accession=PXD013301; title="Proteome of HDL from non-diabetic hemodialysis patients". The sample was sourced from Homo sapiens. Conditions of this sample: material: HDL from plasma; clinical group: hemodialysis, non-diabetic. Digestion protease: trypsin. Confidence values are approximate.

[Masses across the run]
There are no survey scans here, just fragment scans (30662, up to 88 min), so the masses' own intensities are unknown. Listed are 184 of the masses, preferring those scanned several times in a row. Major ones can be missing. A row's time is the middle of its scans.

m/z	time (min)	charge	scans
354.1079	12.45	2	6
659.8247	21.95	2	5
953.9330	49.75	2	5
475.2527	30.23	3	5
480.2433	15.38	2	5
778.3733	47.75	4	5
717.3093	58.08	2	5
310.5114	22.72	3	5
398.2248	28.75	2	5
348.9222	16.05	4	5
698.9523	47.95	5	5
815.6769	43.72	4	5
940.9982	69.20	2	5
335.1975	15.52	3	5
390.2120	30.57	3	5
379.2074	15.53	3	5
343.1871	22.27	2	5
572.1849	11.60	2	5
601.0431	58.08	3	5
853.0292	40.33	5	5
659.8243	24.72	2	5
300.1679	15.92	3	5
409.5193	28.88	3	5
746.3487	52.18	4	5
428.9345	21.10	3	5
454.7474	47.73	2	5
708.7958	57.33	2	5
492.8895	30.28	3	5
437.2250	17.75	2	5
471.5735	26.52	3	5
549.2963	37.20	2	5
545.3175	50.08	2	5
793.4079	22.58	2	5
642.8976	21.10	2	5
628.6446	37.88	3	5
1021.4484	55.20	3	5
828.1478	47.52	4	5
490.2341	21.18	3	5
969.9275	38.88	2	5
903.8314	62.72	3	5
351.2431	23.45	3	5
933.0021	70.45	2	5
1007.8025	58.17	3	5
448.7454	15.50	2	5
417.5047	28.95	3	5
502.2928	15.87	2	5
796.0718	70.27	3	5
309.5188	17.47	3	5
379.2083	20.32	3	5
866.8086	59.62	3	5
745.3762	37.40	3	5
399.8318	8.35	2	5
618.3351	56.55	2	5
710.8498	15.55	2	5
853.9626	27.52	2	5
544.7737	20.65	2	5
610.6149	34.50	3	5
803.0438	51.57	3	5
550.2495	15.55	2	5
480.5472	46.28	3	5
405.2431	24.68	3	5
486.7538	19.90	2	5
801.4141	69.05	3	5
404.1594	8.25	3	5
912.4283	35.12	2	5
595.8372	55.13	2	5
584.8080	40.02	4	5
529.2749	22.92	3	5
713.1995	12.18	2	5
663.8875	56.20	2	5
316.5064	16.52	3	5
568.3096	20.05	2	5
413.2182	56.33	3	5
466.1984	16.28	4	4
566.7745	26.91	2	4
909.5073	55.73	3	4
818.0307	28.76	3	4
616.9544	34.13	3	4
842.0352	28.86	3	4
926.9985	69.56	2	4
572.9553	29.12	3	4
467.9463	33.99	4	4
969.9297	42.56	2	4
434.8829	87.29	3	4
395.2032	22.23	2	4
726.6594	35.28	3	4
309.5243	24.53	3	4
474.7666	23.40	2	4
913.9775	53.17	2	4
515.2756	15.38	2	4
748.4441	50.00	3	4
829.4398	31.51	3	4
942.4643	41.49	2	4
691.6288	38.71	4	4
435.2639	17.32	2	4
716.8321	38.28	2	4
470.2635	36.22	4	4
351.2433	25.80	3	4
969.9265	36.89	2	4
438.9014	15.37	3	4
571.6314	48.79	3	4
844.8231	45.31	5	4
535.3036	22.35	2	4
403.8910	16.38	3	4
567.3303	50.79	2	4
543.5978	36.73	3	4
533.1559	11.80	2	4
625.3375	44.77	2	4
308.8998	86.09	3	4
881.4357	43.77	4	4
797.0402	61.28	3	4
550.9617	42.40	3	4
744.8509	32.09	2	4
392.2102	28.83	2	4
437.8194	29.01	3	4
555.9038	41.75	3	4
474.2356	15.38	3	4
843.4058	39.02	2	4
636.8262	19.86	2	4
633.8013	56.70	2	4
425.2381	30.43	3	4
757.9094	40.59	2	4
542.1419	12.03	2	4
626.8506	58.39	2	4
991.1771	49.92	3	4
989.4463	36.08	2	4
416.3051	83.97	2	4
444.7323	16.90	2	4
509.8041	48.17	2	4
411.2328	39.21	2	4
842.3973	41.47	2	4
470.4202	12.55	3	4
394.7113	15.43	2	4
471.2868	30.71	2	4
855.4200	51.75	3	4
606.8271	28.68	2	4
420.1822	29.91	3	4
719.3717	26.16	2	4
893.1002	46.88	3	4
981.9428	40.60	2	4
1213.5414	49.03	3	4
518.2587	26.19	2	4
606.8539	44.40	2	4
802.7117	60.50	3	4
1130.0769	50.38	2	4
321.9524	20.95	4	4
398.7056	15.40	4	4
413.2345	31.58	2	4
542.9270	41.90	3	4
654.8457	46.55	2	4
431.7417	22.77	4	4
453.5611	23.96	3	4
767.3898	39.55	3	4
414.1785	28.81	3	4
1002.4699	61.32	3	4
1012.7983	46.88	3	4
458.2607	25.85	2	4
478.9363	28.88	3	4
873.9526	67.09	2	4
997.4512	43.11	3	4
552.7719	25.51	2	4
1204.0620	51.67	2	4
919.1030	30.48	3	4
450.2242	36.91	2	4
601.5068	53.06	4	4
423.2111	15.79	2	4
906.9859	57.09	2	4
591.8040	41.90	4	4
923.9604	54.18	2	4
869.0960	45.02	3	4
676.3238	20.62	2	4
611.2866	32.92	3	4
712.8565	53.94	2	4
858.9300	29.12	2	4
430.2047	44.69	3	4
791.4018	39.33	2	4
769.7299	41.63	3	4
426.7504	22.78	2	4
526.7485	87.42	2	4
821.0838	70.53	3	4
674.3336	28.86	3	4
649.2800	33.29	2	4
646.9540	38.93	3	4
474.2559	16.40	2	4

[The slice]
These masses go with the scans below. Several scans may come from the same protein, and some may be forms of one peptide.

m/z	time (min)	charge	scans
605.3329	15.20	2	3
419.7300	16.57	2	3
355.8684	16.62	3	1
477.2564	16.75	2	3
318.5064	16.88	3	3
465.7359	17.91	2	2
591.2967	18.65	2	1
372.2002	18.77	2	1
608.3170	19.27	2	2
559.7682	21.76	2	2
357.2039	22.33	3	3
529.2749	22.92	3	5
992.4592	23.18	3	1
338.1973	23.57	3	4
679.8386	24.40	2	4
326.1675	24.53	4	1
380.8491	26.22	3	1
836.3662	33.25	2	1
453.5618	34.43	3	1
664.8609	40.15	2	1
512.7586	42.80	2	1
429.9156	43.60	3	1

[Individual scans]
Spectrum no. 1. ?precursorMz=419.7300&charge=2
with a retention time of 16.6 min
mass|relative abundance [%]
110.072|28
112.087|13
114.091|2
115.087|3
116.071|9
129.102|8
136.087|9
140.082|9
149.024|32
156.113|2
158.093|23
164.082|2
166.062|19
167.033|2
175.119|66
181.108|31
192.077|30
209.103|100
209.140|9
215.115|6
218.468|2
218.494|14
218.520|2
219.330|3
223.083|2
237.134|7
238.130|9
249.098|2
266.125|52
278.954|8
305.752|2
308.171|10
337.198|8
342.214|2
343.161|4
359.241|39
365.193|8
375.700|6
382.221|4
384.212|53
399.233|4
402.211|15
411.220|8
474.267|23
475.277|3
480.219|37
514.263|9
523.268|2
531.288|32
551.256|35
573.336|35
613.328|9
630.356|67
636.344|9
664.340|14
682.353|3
Fragment ions: 175.119 (y1); 359.241 (y3); 531.288 (y4); 630.356 (y5); 384.212 (y6++); 209.103 (b2); 308.171 (b3); 480.219 (b4); 551.256 (b5); 664.340 (b6); 158.093 (y1-NH3); 342.214 (y3-NH3); 514.263 (y4-NH3); 613.328 (y5-NH3); 375.700 (y6-NH3++); 181.108 (a2); 636.344 (a6); 411.220 (precursor-NH3++); 209.140 (int HV-CO); 237.134 (int HV); 343.161 (int VD[+57.0215]A); 110.072 (imm. H); 112.087 (imm. R-NH3)
Putative IDs:
1. AHVD[+57.0215]ALR | 0.75
2. other | 0.25
From: Apolipoprotein A-I (APOA1, P02647), if the peptide is right

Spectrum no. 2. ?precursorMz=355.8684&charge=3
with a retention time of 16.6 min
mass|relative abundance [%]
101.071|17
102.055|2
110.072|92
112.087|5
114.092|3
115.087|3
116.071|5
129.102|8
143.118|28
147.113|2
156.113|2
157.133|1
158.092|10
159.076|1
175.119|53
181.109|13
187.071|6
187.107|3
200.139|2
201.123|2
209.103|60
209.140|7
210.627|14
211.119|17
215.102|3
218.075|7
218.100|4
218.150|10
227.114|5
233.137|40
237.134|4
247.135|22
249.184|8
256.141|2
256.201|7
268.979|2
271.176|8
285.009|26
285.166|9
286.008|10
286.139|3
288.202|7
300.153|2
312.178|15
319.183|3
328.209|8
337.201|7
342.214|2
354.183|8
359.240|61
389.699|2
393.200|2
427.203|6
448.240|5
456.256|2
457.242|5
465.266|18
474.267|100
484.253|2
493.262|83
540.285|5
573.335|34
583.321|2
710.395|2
Fragment ions: 175.119 (y1); 288.202 (y2); 359.240 (y3); 474.267 (y4); 573.335 (y5); 710.395 (y6); 285.166 (b2); 493.262 (b4); 247.135 (b4++); 354.183 (b6++); 389.699 (b7++); 158.092 (y1-NH3); 271.176 (y2-NH3); 342.214 (y3-NH3); 456.256 (y4-H2O); 457.242 (y4-NH3); 101.071 (a1); 328.209 (a3); 465.266 (a4); 159.076 (int DA-CO); 181.109 (int AH-CO); 187.071 (int DA); 187.107 (int VD-CO); 209.103 (int AH); 209.140 (int HV-CO); 215.102 (int VD); 237.134 (int HV); 286.139 (int VDA); 300.153 (int DAL); 110.072 (imm. H); 112.087 (imm. R-NH3)
Putative IDs:
1. [+57.0215]-ARAHVDALR | 0.45
2. ARAH[+57.0215]VDALR | 0.15
3. other | 0.40
The peaks do not settle the modification site.
From: Apolipoprotein A-I (APOA1, P02647), if the peptide is right

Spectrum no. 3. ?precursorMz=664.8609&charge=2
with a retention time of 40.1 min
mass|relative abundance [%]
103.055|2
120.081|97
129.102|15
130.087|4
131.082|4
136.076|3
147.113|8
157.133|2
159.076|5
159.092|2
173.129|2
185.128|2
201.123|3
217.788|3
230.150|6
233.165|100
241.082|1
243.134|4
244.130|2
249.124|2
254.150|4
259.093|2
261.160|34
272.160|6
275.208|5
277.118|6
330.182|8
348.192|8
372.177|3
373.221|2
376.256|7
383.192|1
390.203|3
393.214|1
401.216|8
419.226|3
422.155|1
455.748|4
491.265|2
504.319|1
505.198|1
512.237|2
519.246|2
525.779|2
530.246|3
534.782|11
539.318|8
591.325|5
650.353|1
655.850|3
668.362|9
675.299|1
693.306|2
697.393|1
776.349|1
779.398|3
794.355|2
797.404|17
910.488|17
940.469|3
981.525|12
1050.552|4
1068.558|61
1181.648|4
Fragment ions: 147.113 (y1); 275.208 (y2); 376.256 (y3); 539.318 (y4); 668.362 (y5); 797.404 (y6); 910.488 (y7); 455.748 (y7++); 981.525 (y8); 491.265 (y8++); 1068.558 (y9); 534.782 (y9++); 1181.648 (y10); 591.325 (y10++); 261.160 (b2); 348.192 (b3); 419.226 (b4); 129.102 (y1-H2O); 130.087 (y1-NH3); 650.353 (y5-H2O); 779.398 (y6-H2O); 390.203 (y6-H2O++); 1050.552 (y9-H2O); 525.779 (y9-H2O++); 330.182 (b3-H2O); 401.216 (b4-H2O); 233.165 (a2); 655.850 (precursor-H2O++); 131.082 (int SA-CO); 157.133 (int AL-CO); 159.076 (int SA); 173.129 (int LS-CO); 185.128 (int AL); 201.123 (int LS); 230.150 (int TK); 241.082 (int EE-H2O); 243.134 (int LE); 254.150 (int LSA-H2O); 259.093 (int EE); 272.160 (int LSA); 372.177 (int LEE); 393.214 (int YTK); 422.155 (int EEY); 120.081 (imm. F); 136.076 (imm. Y)
Putative IDs:
1. FLSALEEYTKK | 0.99
From: Apolipoprotein A-I (APOA1, P02647)

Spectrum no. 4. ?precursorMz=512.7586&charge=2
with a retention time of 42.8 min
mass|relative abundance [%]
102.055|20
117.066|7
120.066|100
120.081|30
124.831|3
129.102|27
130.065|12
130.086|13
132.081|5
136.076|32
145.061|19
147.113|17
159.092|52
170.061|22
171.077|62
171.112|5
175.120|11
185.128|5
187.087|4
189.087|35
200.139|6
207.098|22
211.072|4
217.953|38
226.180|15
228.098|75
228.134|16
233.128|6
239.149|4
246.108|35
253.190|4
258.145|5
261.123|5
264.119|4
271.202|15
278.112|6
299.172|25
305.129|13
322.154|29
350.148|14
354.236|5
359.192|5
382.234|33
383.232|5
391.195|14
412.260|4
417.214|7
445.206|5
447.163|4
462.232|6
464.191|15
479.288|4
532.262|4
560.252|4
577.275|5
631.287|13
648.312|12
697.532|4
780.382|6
Fragment ions: 120.066 (y1); 207.098 (y2); 264.119 (y3); 350.148 (b2); 464.191 (b3); 577.275 (b4); 648.312 (b5); 102.055 (y1-H2O); 189.087 (y2-H2O); 246.108 (y3-H2O); 359.192 (y4-H2O); 447.163 (b3-NH3); 560.252 (b4-NH3); 631.287 (b5-NH3); 322.154 (a2); 117.066 (int GS-CO); 145.061 (int GS); 171.112 (int IG); 185.128 (int LA); 200.139 (int NL-CO); 228.134 (int NL); 258.145 (int IGS); 278.112 (int YN); 299.172 (int NLA); 391.195 (int YNL); 462.232 (int YNLA); 136.076 (imm. Y); 159.092 (imm. W)
Putative IDs:
1. WYNLAIGST | 0.99
From: Protein AMBP (AMBP, P02760)

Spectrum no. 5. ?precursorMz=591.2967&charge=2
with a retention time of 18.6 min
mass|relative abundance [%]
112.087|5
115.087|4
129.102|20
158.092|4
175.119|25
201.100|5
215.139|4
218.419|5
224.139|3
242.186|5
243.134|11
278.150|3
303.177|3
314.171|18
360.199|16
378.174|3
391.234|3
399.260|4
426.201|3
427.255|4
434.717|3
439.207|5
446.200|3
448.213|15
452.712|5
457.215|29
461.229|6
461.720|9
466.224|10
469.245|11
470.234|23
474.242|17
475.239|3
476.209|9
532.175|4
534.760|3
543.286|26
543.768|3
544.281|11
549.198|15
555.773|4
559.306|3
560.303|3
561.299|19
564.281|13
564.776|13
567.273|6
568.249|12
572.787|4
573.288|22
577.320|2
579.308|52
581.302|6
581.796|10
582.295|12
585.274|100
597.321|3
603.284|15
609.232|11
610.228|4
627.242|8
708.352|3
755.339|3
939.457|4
Fragment ions: 175.119 (y1); 303.177 (y3); 360.199 (y4); 474.242 (y5); 627.242 (y6); 755.339 (y7); 378.174 (y7++); 434.717 (y8++); 939.457 (y9); 470.234 (y9++); 243.134 (b2); 314.171 (b3); 427.255 (b4); 708.352 (b6); 158.092 (y1-NH3); 457.215 (y5-NH3); 609.232 (y6-H2O); 426.201 (y8-NH3++); 461.229 (y9-H2O++); 461.720 (y9-NH3++); 215.139 (a2); 399.260 (a4); 582.295 (precursor-H2O++); 466.224 (int ALKE[+23.9581]); 112.087 (imm. R-NH3)
Putative IDs:
1. LEALKENGGAR + an aluminium ion in place of three protons (+23.958 Da) (site open) | 0.90
From: Apolipoprotein A-I (APOA1, P02647)

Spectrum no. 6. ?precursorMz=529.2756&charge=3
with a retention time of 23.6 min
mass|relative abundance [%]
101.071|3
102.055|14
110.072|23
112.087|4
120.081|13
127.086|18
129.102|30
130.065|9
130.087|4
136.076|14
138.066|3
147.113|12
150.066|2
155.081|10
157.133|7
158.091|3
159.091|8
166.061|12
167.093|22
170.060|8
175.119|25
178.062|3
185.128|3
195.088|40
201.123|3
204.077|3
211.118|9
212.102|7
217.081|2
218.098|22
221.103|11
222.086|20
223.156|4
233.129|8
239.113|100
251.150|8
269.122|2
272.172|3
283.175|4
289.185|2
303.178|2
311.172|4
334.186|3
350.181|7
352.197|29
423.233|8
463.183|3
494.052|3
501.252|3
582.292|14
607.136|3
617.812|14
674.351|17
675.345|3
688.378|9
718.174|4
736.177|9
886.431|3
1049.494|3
Fragment ions: 175.119 (y1); 303.178 (y2); 582.292 (y9++); 617.812 (y10++); 674.351 (y11++); 239.113 (b2); 352.197 (b3); 423.233 (b4); 158.091 (y1-NH3); 886.431 (y7-NH3); 1049.494 (y8-NH3); 221.103 (b2-H2O); 334.186 (b3-H2O); 211.118 (a2); 157.133 (int LA-CO); 185.128 (int LA); 223.156 (int HL-CO); 251.150 (int HL); 463.183 (int PYSD); 101.071 (imm. Q); 102.055 (imm. E); 110.072 (imm. H); 112.087 (imm. R-NH3); 136.076 (imm. Y)
Putative IDs:
1. THLAPYSDELRQR | 0.90
From: Apolipoprotein A-I (APOA1, P02647)

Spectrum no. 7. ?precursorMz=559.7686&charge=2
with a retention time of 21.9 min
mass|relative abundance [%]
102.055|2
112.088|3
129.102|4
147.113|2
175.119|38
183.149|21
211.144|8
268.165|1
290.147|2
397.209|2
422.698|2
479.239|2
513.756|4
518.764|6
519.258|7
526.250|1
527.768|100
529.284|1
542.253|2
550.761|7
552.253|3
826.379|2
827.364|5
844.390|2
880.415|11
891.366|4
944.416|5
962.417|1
Fragment ions: 175.119 (y1); 290.147 (y2); 211.144 (b2); 268.165 (b3); 397.209 (b4); 526.250 (b5); 944.416 (b8); 529.284 (y4-CH4SO); 844.390 (y7-CH4SO); 891.366 (y7-NH3); 880.415 (b8-CH4SO); 183.149 (a2); 527.768 (precursor-CH4SO++); 550.761 (precursor-H2O++); 102.055 (imm. E); 112.088 (imm. R-NH3)
Putative IDs:
1. PLGEEM[+15.9949]RDR | 0.99
From: Apolipoprotein A-I (APOA1, P02647)

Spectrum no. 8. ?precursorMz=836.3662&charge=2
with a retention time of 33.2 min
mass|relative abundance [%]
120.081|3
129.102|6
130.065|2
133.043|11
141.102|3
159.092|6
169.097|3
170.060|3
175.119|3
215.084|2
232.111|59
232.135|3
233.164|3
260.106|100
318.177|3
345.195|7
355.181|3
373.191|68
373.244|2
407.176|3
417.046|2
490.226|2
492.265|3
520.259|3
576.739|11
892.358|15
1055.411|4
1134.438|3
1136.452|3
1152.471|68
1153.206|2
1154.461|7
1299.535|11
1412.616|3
Fragment ions: 318.177 (y3); 490.226 (y5); 892.358 (y9); 1055.411 (y10); 1152.471 (y11); 576.739 (y11++); 1299.535 (y12); 1412.616 (y13); 260.106 (b2); 373.191 (b3); 520.259 (b4); 129.102 (y1-H2O); 355.181 (b3-H2O); 133.043 (a1); 232.111 (a2); 345.195 (a3); 492.265 (a4); 120.081 (imm. F)
Putative IDs:
1. C[+57.0215]VLFPYGGC[+57.0215]QGN[+0.9840]GNK | 0.95
From: Protein AMBP (AMBP, P02760)

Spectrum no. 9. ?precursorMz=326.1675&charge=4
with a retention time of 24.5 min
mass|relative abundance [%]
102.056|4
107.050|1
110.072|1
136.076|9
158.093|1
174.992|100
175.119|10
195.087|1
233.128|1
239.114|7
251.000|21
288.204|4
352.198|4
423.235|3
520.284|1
Relative to scan 6, the neutral mass is about 284.16 Da lighter. The peaks in common include that scan's b2, b3, b4 and y1.
Fragment ions: 175.119 (y1); 288.204 (y2); 239.114 (b2); 352.198 (b3); 423.235 (b4); 520.284 (b5); 158.093 (y1-NH3); 102.056 (imm. E); 110.072 (imm. H); 136.076 (imm. Y)
Putative IDs:
1. THLAPYSDELR | 0.99
From: Apolipoprotein A-I (APOA1, P02647)

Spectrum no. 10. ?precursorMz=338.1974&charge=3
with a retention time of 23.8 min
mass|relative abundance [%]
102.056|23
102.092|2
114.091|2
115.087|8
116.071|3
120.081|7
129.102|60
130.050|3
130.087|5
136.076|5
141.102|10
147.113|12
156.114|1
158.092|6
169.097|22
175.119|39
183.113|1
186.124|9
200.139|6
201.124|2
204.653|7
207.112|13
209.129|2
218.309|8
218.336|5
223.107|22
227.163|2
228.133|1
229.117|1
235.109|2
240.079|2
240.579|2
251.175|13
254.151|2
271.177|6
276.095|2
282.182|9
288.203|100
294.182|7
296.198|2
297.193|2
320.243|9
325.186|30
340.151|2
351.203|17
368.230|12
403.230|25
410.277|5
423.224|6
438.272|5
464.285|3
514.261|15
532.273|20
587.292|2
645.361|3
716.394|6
Fragment ions: 175.119 (y1); 288.203 (y2); 403.230 (y3); 532.273 (y4); 645.361 (y5); 716.394 (y6); 200.139 (b2); 297.193 (b3); 368.230 (b4); 158.092 (y1-NH3); 271.177 (y2-NH3); 514.261 (y4-H2O); 183.113 (b2-NH3); 351.203 (b4-NH3); 464.285 (b5-NH3); 141.102 (int PA-CO); 169.097 (int PA); 201.124 (int DL-CO); 229.117 (int DL); 282.182 (int PAL); 410.277 (int KPAL); 102.056 (imm. E)
Putative IDs:
1. AKPALEDLR | 0.98
From: Apolipoprotein A-I (APOA1, P02647)

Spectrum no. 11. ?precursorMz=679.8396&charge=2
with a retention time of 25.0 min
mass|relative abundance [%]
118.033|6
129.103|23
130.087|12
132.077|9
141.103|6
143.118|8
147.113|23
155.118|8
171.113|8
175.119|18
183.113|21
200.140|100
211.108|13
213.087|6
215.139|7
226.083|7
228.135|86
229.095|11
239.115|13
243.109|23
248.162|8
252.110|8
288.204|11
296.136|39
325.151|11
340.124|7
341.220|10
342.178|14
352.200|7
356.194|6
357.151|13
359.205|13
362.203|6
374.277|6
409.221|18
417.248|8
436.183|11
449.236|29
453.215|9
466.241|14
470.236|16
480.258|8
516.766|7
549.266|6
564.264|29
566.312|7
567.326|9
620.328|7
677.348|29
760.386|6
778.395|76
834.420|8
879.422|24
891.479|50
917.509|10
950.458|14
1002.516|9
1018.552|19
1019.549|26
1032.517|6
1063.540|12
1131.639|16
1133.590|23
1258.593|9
Fragment ions: 175.119 (y1); 288.204 (y2); 417.248 (y3); 879.422 (y7); 950.458 (y8); 1063.540 (y9); 296.136 (b2); 409.221 (b3); 480.258 (b4)
Putative IDs:
1. TH[+57.0215]LAPYSDELR | 0.30
2. [+57.0215]-THLAPYSDELR | 0.05
3. other | 0.65
The peaks do not settle the modification site.
From: Apolipoprotein A-I (APOA1, P02647), if the peptide is right

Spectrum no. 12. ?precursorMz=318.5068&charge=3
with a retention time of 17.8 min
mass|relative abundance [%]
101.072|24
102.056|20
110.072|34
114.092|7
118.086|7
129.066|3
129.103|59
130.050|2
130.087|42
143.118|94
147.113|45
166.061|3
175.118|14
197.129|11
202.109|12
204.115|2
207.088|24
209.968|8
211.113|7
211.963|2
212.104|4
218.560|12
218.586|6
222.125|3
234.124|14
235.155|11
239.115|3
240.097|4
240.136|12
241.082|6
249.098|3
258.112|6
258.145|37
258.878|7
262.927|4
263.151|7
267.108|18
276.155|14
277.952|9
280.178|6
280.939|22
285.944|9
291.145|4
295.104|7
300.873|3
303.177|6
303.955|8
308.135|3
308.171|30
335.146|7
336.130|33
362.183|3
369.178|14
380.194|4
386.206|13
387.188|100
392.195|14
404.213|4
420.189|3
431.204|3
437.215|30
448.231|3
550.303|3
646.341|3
Fragment ions: 147.113 (y1); 276.155 (y2); 404.213 (y3); 646.341 (y5); 308.171 (b2); 437.215 (b3); 550.303 (b4); 129.103 (y1-H2O); 130.087 (y1-NH3); 258.145 (y2-H2O); 386.206 (y3-H2O); 387.188 (y3-NH3); 143.118 (a1); 280.178 (a2); 239.115 (int HE-CO); 249.098 (int HE-H2O); 267.108 (int HE); 362.183 (int HEL-H2O); 380.194 (int HEL); 101.072 (imm. Q); 102.056 (imm. E); 110.072 (imm. H)
Putative IDs:
1. [+57.0215]-LHELQEK | 0.70
2. LH[+57.0215]ELQEK | 0.05
3. other | 0.25
The peaks do not settle the modification site.
From: Apolipoprotein A-I (APOA1, P02647), if the peptide is right

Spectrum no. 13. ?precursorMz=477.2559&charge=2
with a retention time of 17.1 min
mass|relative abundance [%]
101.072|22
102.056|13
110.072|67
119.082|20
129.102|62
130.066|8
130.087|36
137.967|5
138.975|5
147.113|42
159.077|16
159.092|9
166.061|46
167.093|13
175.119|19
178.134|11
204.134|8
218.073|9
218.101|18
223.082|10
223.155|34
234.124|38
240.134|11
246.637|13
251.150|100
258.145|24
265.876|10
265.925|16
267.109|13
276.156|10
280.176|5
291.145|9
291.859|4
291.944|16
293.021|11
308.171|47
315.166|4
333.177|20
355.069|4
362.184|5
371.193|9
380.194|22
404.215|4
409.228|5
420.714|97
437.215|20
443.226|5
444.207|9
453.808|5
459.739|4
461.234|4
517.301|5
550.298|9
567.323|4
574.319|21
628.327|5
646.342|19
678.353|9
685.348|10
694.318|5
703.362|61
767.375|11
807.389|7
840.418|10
Fragment ions: none made
Putative IDs: none found

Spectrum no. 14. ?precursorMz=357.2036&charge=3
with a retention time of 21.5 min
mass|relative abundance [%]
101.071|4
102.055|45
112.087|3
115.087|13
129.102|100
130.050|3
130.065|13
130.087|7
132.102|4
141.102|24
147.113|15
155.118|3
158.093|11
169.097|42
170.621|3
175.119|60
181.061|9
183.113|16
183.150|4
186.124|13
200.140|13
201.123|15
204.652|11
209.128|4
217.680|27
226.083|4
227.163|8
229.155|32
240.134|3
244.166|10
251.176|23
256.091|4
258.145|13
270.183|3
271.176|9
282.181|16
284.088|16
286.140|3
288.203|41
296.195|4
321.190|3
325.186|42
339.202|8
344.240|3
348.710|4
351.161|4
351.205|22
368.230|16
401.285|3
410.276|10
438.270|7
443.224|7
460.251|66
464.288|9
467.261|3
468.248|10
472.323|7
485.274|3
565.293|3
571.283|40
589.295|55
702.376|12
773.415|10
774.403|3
Compared with scan 10, the neutral mass is about 57.02 Da heavier. Shared peaks include that scan's b2, b4, y1 and y2. Moved by the same mass: scan 10's y3 to 460.251, y4 to 589.295, y5 to 702.376, y6 to 773.415.
Fragment ions: 175.119 (y1); 288.203 (y2); 460.251 (y3); 589.295 (y4); 702.376 (y5); 773.415 (y6); 200.140 (b2); 368.230 (b4); 158.093 (y1-NH3); 271.176 (y2-NH3); 443.224 (y3-NH3); 571.283 (y4-H2O); 183.113 (b2-NH3); 464.288 (b5-NH3); 351.205 (precursor-H2O+++); 282.181 (int PAL); 410.276 (int KPAL); 102.055 (imm. E); 112.087 (imm. R-NH3)
Putative IDs:
1. AKPALED[+57.0215]LR | 0.75
2. other | 0.25
From: Apolipoprotein A-I (APOA1, P02647), if the peptide is right

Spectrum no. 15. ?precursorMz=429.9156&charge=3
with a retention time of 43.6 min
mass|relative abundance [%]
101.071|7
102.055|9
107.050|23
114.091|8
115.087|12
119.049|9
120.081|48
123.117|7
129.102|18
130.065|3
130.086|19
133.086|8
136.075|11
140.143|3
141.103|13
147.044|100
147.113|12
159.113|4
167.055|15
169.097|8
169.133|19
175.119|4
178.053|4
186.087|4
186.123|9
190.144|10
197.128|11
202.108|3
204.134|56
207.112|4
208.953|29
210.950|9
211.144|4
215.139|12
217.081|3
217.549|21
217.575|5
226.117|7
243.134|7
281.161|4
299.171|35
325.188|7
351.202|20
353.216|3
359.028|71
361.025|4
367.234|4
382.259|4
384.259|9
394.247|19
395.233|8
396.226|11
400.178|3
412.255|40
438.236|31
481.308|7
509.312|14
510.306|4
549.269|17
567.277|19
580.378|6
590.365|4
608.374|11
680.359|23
Fragment ions: none made
Putative IDs: not identified

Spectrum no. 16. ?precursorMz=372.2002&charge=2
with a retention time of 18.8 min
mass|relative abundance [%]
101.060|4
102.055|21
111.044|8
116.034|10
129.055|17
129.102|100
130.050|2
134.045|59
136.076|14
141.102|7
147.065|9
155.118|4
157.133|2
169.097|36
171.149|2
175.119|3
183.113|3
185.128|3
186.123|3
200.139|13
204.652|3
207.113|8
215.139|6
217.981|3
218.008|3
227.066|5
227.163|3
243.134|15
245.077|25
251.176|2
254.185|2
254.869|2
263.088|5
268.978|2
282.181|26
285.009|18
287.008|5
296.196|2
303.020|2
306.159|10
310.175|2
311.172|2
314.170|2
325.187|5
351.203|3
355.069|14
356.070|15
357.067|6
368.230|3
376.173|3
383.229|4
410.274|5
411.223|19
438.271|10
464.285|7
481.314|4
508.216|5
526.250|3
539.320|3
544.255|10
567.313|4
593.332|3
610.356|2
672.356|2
Relative to scan 10, the neutral mass is about 269.18 Da lighter. Shared peaks include scan 10's b2 and b4. Moved by the same mass: scan 10's y3 to 134.045 (y1 here), y4 to 263.088 (y2 here), y5 to 376.173 (y3 here).
Fragment ions: 134.045 (y1); 263.088 (y2); 376.173 (y3); 672.356 (y6); 200.139 (b2); 368.230 (b4); 481.314 (b5); 610.356 (b6); 116.034 (y1-H2O); 245.077 (y2-H2O); 526.250 (y5-H2O); 183.113 (b2-NH3); 351.203 (b4-NH3); 464.285 (b5-NH3); 593.332 (b6-NH3); 282.181 (int PAL); 314.170 (int ALE); 410.274 (int KPAL); 411.223 (int PALE); 102.055 (imm. E)
Putative IDs:
1. AKPALED | 0.98
From: Apolipoprotein A-I (APOA1, P02647)

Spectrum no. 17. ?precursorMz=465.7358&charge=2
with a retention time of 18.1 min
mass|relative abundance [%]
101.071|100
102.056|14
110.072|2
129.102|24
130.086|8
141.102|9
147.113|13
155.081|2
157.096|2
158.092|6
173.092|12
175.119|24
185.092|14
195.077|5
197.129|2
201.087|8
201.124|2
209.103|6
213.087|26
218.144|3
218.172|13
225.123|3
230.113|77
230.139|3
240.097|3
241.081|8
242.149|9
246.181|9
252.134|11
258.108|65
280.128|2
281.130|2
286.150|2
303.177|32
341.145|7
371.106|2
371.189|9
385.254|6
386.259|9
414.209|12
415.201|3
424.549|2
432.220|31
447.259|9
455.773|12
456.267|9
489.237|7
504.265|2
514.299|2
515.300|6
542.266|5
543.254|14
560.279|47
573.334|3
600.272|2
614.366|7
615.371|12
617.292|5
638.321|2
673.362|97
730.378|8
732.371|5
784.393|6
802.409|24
Fragment ions: 175.119 (y1); 303.177 (y3); 432.220 (y4); 560.279 (y5); 673.362 (y6); 802.409 (y7); 258.108 (b2); 371.189 (b3); 158.092 (y1-NH3); 286.150 (y3-NH3); 414.209 (y4-H2O); 542.266 (y5-H2O); 543.254 (y5-NH3); 784.393 (y7-H2O); 240.097 (b2-H2O); 101.071 (a1); 230.113 (a2); 242.149 (int LQ); 102.056 (imm. E)
Putative IDs:
1. [+57.0215]-AELQEGAR | 0.85
2. other | 0.15
From: Apolipoprotein A-I (APOA1, P02647)

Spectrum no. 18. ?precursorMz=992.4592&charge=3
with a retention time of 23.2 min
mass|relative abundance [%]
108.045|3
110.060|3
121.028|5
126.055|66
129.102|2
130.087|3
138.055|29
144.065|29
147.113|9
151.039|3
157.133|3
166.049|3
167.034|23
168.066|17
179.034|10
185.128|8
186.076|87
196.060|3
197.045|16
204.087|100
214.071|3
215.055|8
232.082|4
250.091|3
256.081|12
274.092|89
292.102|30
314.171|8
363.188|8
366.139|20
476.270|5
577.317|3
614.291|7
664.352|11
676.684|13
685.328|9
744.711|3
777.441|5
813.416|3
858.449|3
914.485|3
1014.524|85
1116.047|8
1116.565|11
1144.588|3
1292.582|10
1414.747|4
Fragment ions: 147.113 (y1); 363.188 (y3); 476.270 (y4); 577.317 (y5); 664.352 (y6); 777.441 (y7); 914.485 (y8); 1144.588 (y10); 1414.747 (y13); 185.128 (b2); 314.171 (b3); 614.291 (b5); 685.328 (b6); 813.416 (b7); 129.102 (y1-H2O); 130.087 (y1-NH3); 157.133 (a2); 138.055 (HexNAc fragment); 144.065 (HexNAc fragment); 168.066 (HexNAc-2H2O); 186.076 (HexNAc-H2O); 204.087 (HexNAc); 274.092 (NeuAc-H2O); 292.102 (NeuAc); 366.139 (HexHexNAc); 676.684 (Y0+++); 1014.524 (Y0++); 1116.047 (Y1++)
Putative IDs:
1. LAEYHAKATEHLSTLSEK plus O-linked sugar of composition HexNAc1Hex1NeuAc2 (+947.323 Da), site not determined | 0.90
From: Apolipoprotein A-I (APOA1, P02647)

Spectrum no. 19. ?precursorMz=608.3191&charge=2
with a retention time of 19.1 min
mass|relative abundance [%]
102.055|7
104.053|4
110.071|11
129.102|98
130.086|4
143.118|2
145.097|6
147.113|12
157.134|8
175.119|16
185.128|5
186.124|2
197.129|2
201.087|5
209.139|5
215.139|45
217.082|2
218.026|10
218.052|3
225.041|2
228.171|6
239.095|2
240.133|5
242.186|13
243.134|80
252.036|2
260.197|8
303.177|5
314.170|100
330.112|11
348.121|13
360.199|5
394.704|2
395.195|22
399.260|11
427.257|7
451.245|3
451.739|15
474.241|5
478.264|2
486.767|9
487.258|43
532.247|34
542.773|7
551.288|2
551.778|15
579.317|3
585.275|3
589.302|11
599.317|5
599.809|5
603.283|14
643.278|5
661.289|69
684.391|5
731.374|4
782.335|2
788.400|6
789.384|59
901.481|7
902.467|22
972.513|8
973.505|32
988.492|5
Fragment ions: 175.119 (y1); 303.177 (y3); 360.199 (y4); 474.241 (y5); 603.283 (y6); 789.384 (y7); 395.195 (y7++); 902.467 (y8); 451.739 (y8++); 973.505 (y9); 487.258 (y9++); 551.778 (y10++); 243.134 (b2); 314.170 (b3); 427.257 (b4); 585.275 (y6-H2O); 542.773 (y10-H2O++); 215.139 (a2); 399.260 (a4); 599.317 (precursor-H2O++); 599.809 (precursor-NH3++); 157.134 (int AL-CO); 185.128 (int AL); 201.087 (int EA); 102.055 (imm. E)
Putative IDs:
1. LEALK[+58.0055]ENGGAR | 0.25
2. other | 0.75
From: Apolipoprotein A-I (APOA1, P02647), if the peptide is right

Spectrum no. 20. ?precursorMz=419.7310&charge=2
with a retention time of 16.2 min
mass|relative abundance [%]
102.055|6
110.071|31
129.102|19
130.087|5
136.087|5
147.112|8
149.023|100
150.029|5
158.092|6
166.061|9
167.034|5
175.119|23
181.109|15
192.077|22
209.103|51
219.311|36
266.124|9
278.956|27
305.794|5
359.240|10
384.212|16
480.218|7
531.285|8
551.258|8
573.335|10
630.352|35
Fragment ions: 175.119 (y1); 359.240 (y3); 531.285 (y4); 630.352 (y5); 384.212 (y6++); 209.103 (b2); 480.218 (b4); 551.258 (b5); 158.092 (y1-NH3); 181.109 (a2); 110.071 (imm. H)
Putative IDs:
1. AHVD[+57.0215]ALR | 0.90
From: Apolipoprotein A-I (APOA1, P02647)

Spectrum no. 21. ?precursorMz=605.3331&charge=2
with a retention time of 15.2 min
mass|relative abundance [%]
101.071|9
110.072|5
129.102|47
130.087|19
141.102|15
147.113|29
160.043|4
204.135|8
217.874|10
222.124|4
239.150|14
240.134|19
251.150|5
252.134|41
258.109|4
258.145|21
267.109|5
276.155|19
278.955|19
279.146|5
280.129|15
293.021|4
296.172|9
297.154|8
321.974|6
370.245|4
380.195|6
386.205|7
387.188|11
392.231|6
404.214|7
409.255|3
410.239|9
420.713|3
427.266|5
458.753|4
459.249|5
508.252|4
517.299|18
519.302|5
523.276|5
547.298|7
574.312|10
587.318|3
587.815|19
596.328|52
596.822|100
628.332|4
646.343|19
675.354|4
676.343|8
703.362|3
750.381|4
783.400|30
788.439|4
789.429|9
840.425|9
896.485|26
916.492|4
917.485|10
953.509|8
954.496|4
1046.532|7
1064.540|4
Fragment ions: 147.113 (y1); 276.155 (y2); 404.214 (y3); 517.299 (y4); 646.343 (y5); 783.400 (y6); 896.485 (y7); 427.266 (b3); 129.102 (y1-H2O); 130.087 (y1-NH3); 258.145 (y2-H2O); 386.205 (y3-H2O); 387.188 (y3-NH3); 628.332 (y5-H2O); 296.172 (b2-H2O); 297.154 (b2-NH3); 409.255 (b3-H2O); 410.239 (b3-NH3); 547.298 (b4-NH3); 675.354 (b5-H2O); 676.343 (b5-NH3); 788.439 (b6-H2O); 789.429 (b6-NH3); 916.492 (b7-H2O); 917.485 (b7-NH3); 458.753 (b7-H2O++); 459.249 (b7-NH3++); 1046.532 (b8-NH3); 523.276 (b8-H2O++); 101.071 (a1); 596.328 (precursor-H2O++); 596.822 (precursor-NH3++); 251.150 (int LH); 258.109 (int QE); 267.109 (int HE); 380.195 (int LHE); 508.252 (int HELQ); 110.072 (imm. H)
Putative IDs:
1. QK[+57.0215]LHELQEK | 0.65
2. [+57.0215]-QKLHELQEK | 0.05
3. other | 0.30
The peaks do not settle the modification site.
From: Apolipoprotein A-I (APOA1, P02647), if the peptide is right

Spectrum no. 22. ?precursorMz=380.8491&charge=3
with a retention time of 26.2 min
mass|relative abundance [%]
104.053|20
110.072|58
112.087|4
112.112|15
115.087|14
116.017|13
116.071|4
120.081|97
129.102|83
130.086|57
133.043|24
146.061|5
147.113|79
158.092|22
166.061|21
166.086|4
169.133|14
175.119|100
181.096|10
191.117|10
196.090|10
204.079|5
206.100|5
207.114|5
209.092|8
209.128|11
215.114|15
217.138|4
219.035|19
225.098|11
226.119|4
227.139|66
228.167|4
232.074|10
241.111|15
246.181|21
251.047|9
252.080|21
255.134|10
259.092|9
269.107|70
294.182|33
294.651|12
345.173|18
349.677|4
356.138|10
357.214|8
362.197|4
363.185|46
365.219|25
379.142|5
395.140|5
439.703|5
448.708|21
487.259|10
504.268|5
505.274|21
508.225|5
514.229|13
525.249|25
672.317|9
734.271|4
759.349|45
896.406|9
Fragment ions: 147.113 (y1); 294.182 (y2); 365.219 (y3); 525.249 (y4); 672.317 (y5); 759.349 (y6); 896.406 (y7); 448.708 (y7++); 514.229 (y8++); 129.102 (y1-H2O); 130.086 (y1-NH3); 508.225 (y4-NH3); 439.703 (y7-H2O++); 217.138 (a2); 356.138 (int MHS); 379.142 (int FC[+57.0215]A); 395.140 (int SFC[+57.0215]); 104.053 (imm. M); 110.072 (imm. H); 120.081 (imm. F); 133.043 (imm. C(cam))
Putative IDs:
1. LMHSFC[+57.0215]AFK | 0.99
From: Tissue factor pathway inhibitor (TFPI, P10646)

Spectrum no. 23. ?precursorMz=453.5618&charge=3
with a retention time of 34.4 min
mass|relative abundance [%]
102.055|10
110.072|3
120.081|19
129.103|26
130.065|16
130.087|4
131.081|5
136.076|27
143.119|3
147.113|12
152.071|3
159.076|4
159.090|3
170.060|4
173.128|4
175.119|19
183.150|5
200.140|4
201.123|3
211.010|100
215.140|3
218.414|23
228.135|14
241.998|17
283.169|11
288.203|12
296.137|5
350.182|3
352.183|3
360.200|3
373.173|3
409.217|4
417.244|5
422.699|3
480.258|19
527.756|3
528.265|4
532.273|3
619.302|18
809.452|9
Relative to scan 9, the neutral mass is about 57.02 Da heavier. Shared peaks include that scan's y1 and y2. Moved by the same mass: that scan's b2 to 296.137, b3 to 409.217, b4 to 480.258.
Fragment ions: 175.119 (y1); 288.203 (y2); 417.244 (y3); 532.273 (y4); 619.302 (y5); 159.076 (b1); 296.137 (b2); 409.217 (b3); 480.258 (b4); 131.081 (a1); 102.055 (imm. E); 110.072 (imm. H); 136.076 (imm. Y)
Putative IDs:
1. [+57.0215]-THLAPYSDELR | 0.75
2. TH[+57.0215]LAPYSDELR | 0.15
The peaks do not settle the modification site.
From: Apolipoprotein A-I (APOA1, P02647)

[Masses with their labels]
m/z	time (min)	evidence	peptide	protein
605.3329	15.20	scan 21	QK[+57.0215]LHELQEK (uncertain)	APOA1, if the peptide is right
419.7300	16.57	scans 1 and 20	AHVD[+57.0215]ALR	APOA1
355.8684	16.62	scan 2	[+57.0215]-ARAHVDALR (only a guess)	APOA1, if the peptide is right
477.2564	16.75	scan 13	unassigned	-
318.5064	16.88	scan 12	[+57.0215]-LHELQEK (uncertain)	APOA1, if the peptide is right
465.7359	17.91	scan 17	[+57.0215]-AELQEGAR	APOA1
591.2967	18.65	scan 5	LEALKENGGAR with an aluminium ion in place of three protons (+23.958 Da); the site is not settled	APOA1
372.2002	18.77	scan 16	AKPALED	APOA1
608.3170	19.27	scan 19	LEALK[+58.0055]ENGGAR (only a guess)	APOA1, if the peptide is right
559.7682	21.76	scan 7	PLGEEM[+15.9949]RDR	APOA1
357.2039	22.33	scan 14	AKPALED[+57.0215]LR (uncertain)	APOA1, if the peptide is right
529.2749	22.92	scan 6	THLAPYSDELRQR	APOA1
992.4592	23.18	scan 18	LAEYHAKATEHLSTLSEK and O-linked sugar of composition HexNAc1Hex1NeuAc2 (+947.323 Da), position not fixed by the fragments	APOA1
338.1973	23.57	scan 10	AKPALEDLR	APOA1
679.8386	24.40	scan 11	TH[+57.0215]LAPYSDELR (only a guess)	APOA1, if the peptide is right
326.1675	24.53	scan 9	THLAPYSDELR	APOA1
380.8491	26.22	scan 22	LMHSFC[+57.0215]AFK	TFPI
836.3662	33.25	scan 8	C[+57.0215]VLFPYGGC[+57.0215]QGN[+0.9840]GNK	AMBP
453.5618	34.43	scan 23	[+57.0215]-THLAPYSDELR (site uncertain)	APOA1
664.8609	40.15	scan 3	FLSALEEYTKK	APOA1
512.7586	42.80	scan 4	WYNLAIGST	AMBP
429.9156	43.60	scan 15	unassigned	-

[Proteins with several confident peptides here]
- Scans 3, 5, 6, 7, 9, 10, 16, 17, 18, 20 and 23: 10 peptides of Apolipoprotein A-I (APOA1, P02647). These scans cover residues 148-155, 167-175, 178-197, 202-239 and 253-263 of its 267 residues. Scans 1, 2, 11, 12, 14, 19 and 21 may belong here too.
- Scans 4 and 8: 2 peptides of Protein AMBP (AMBP, P02760). These scans cover residues 44-52 and 312-326 of its 352 residues.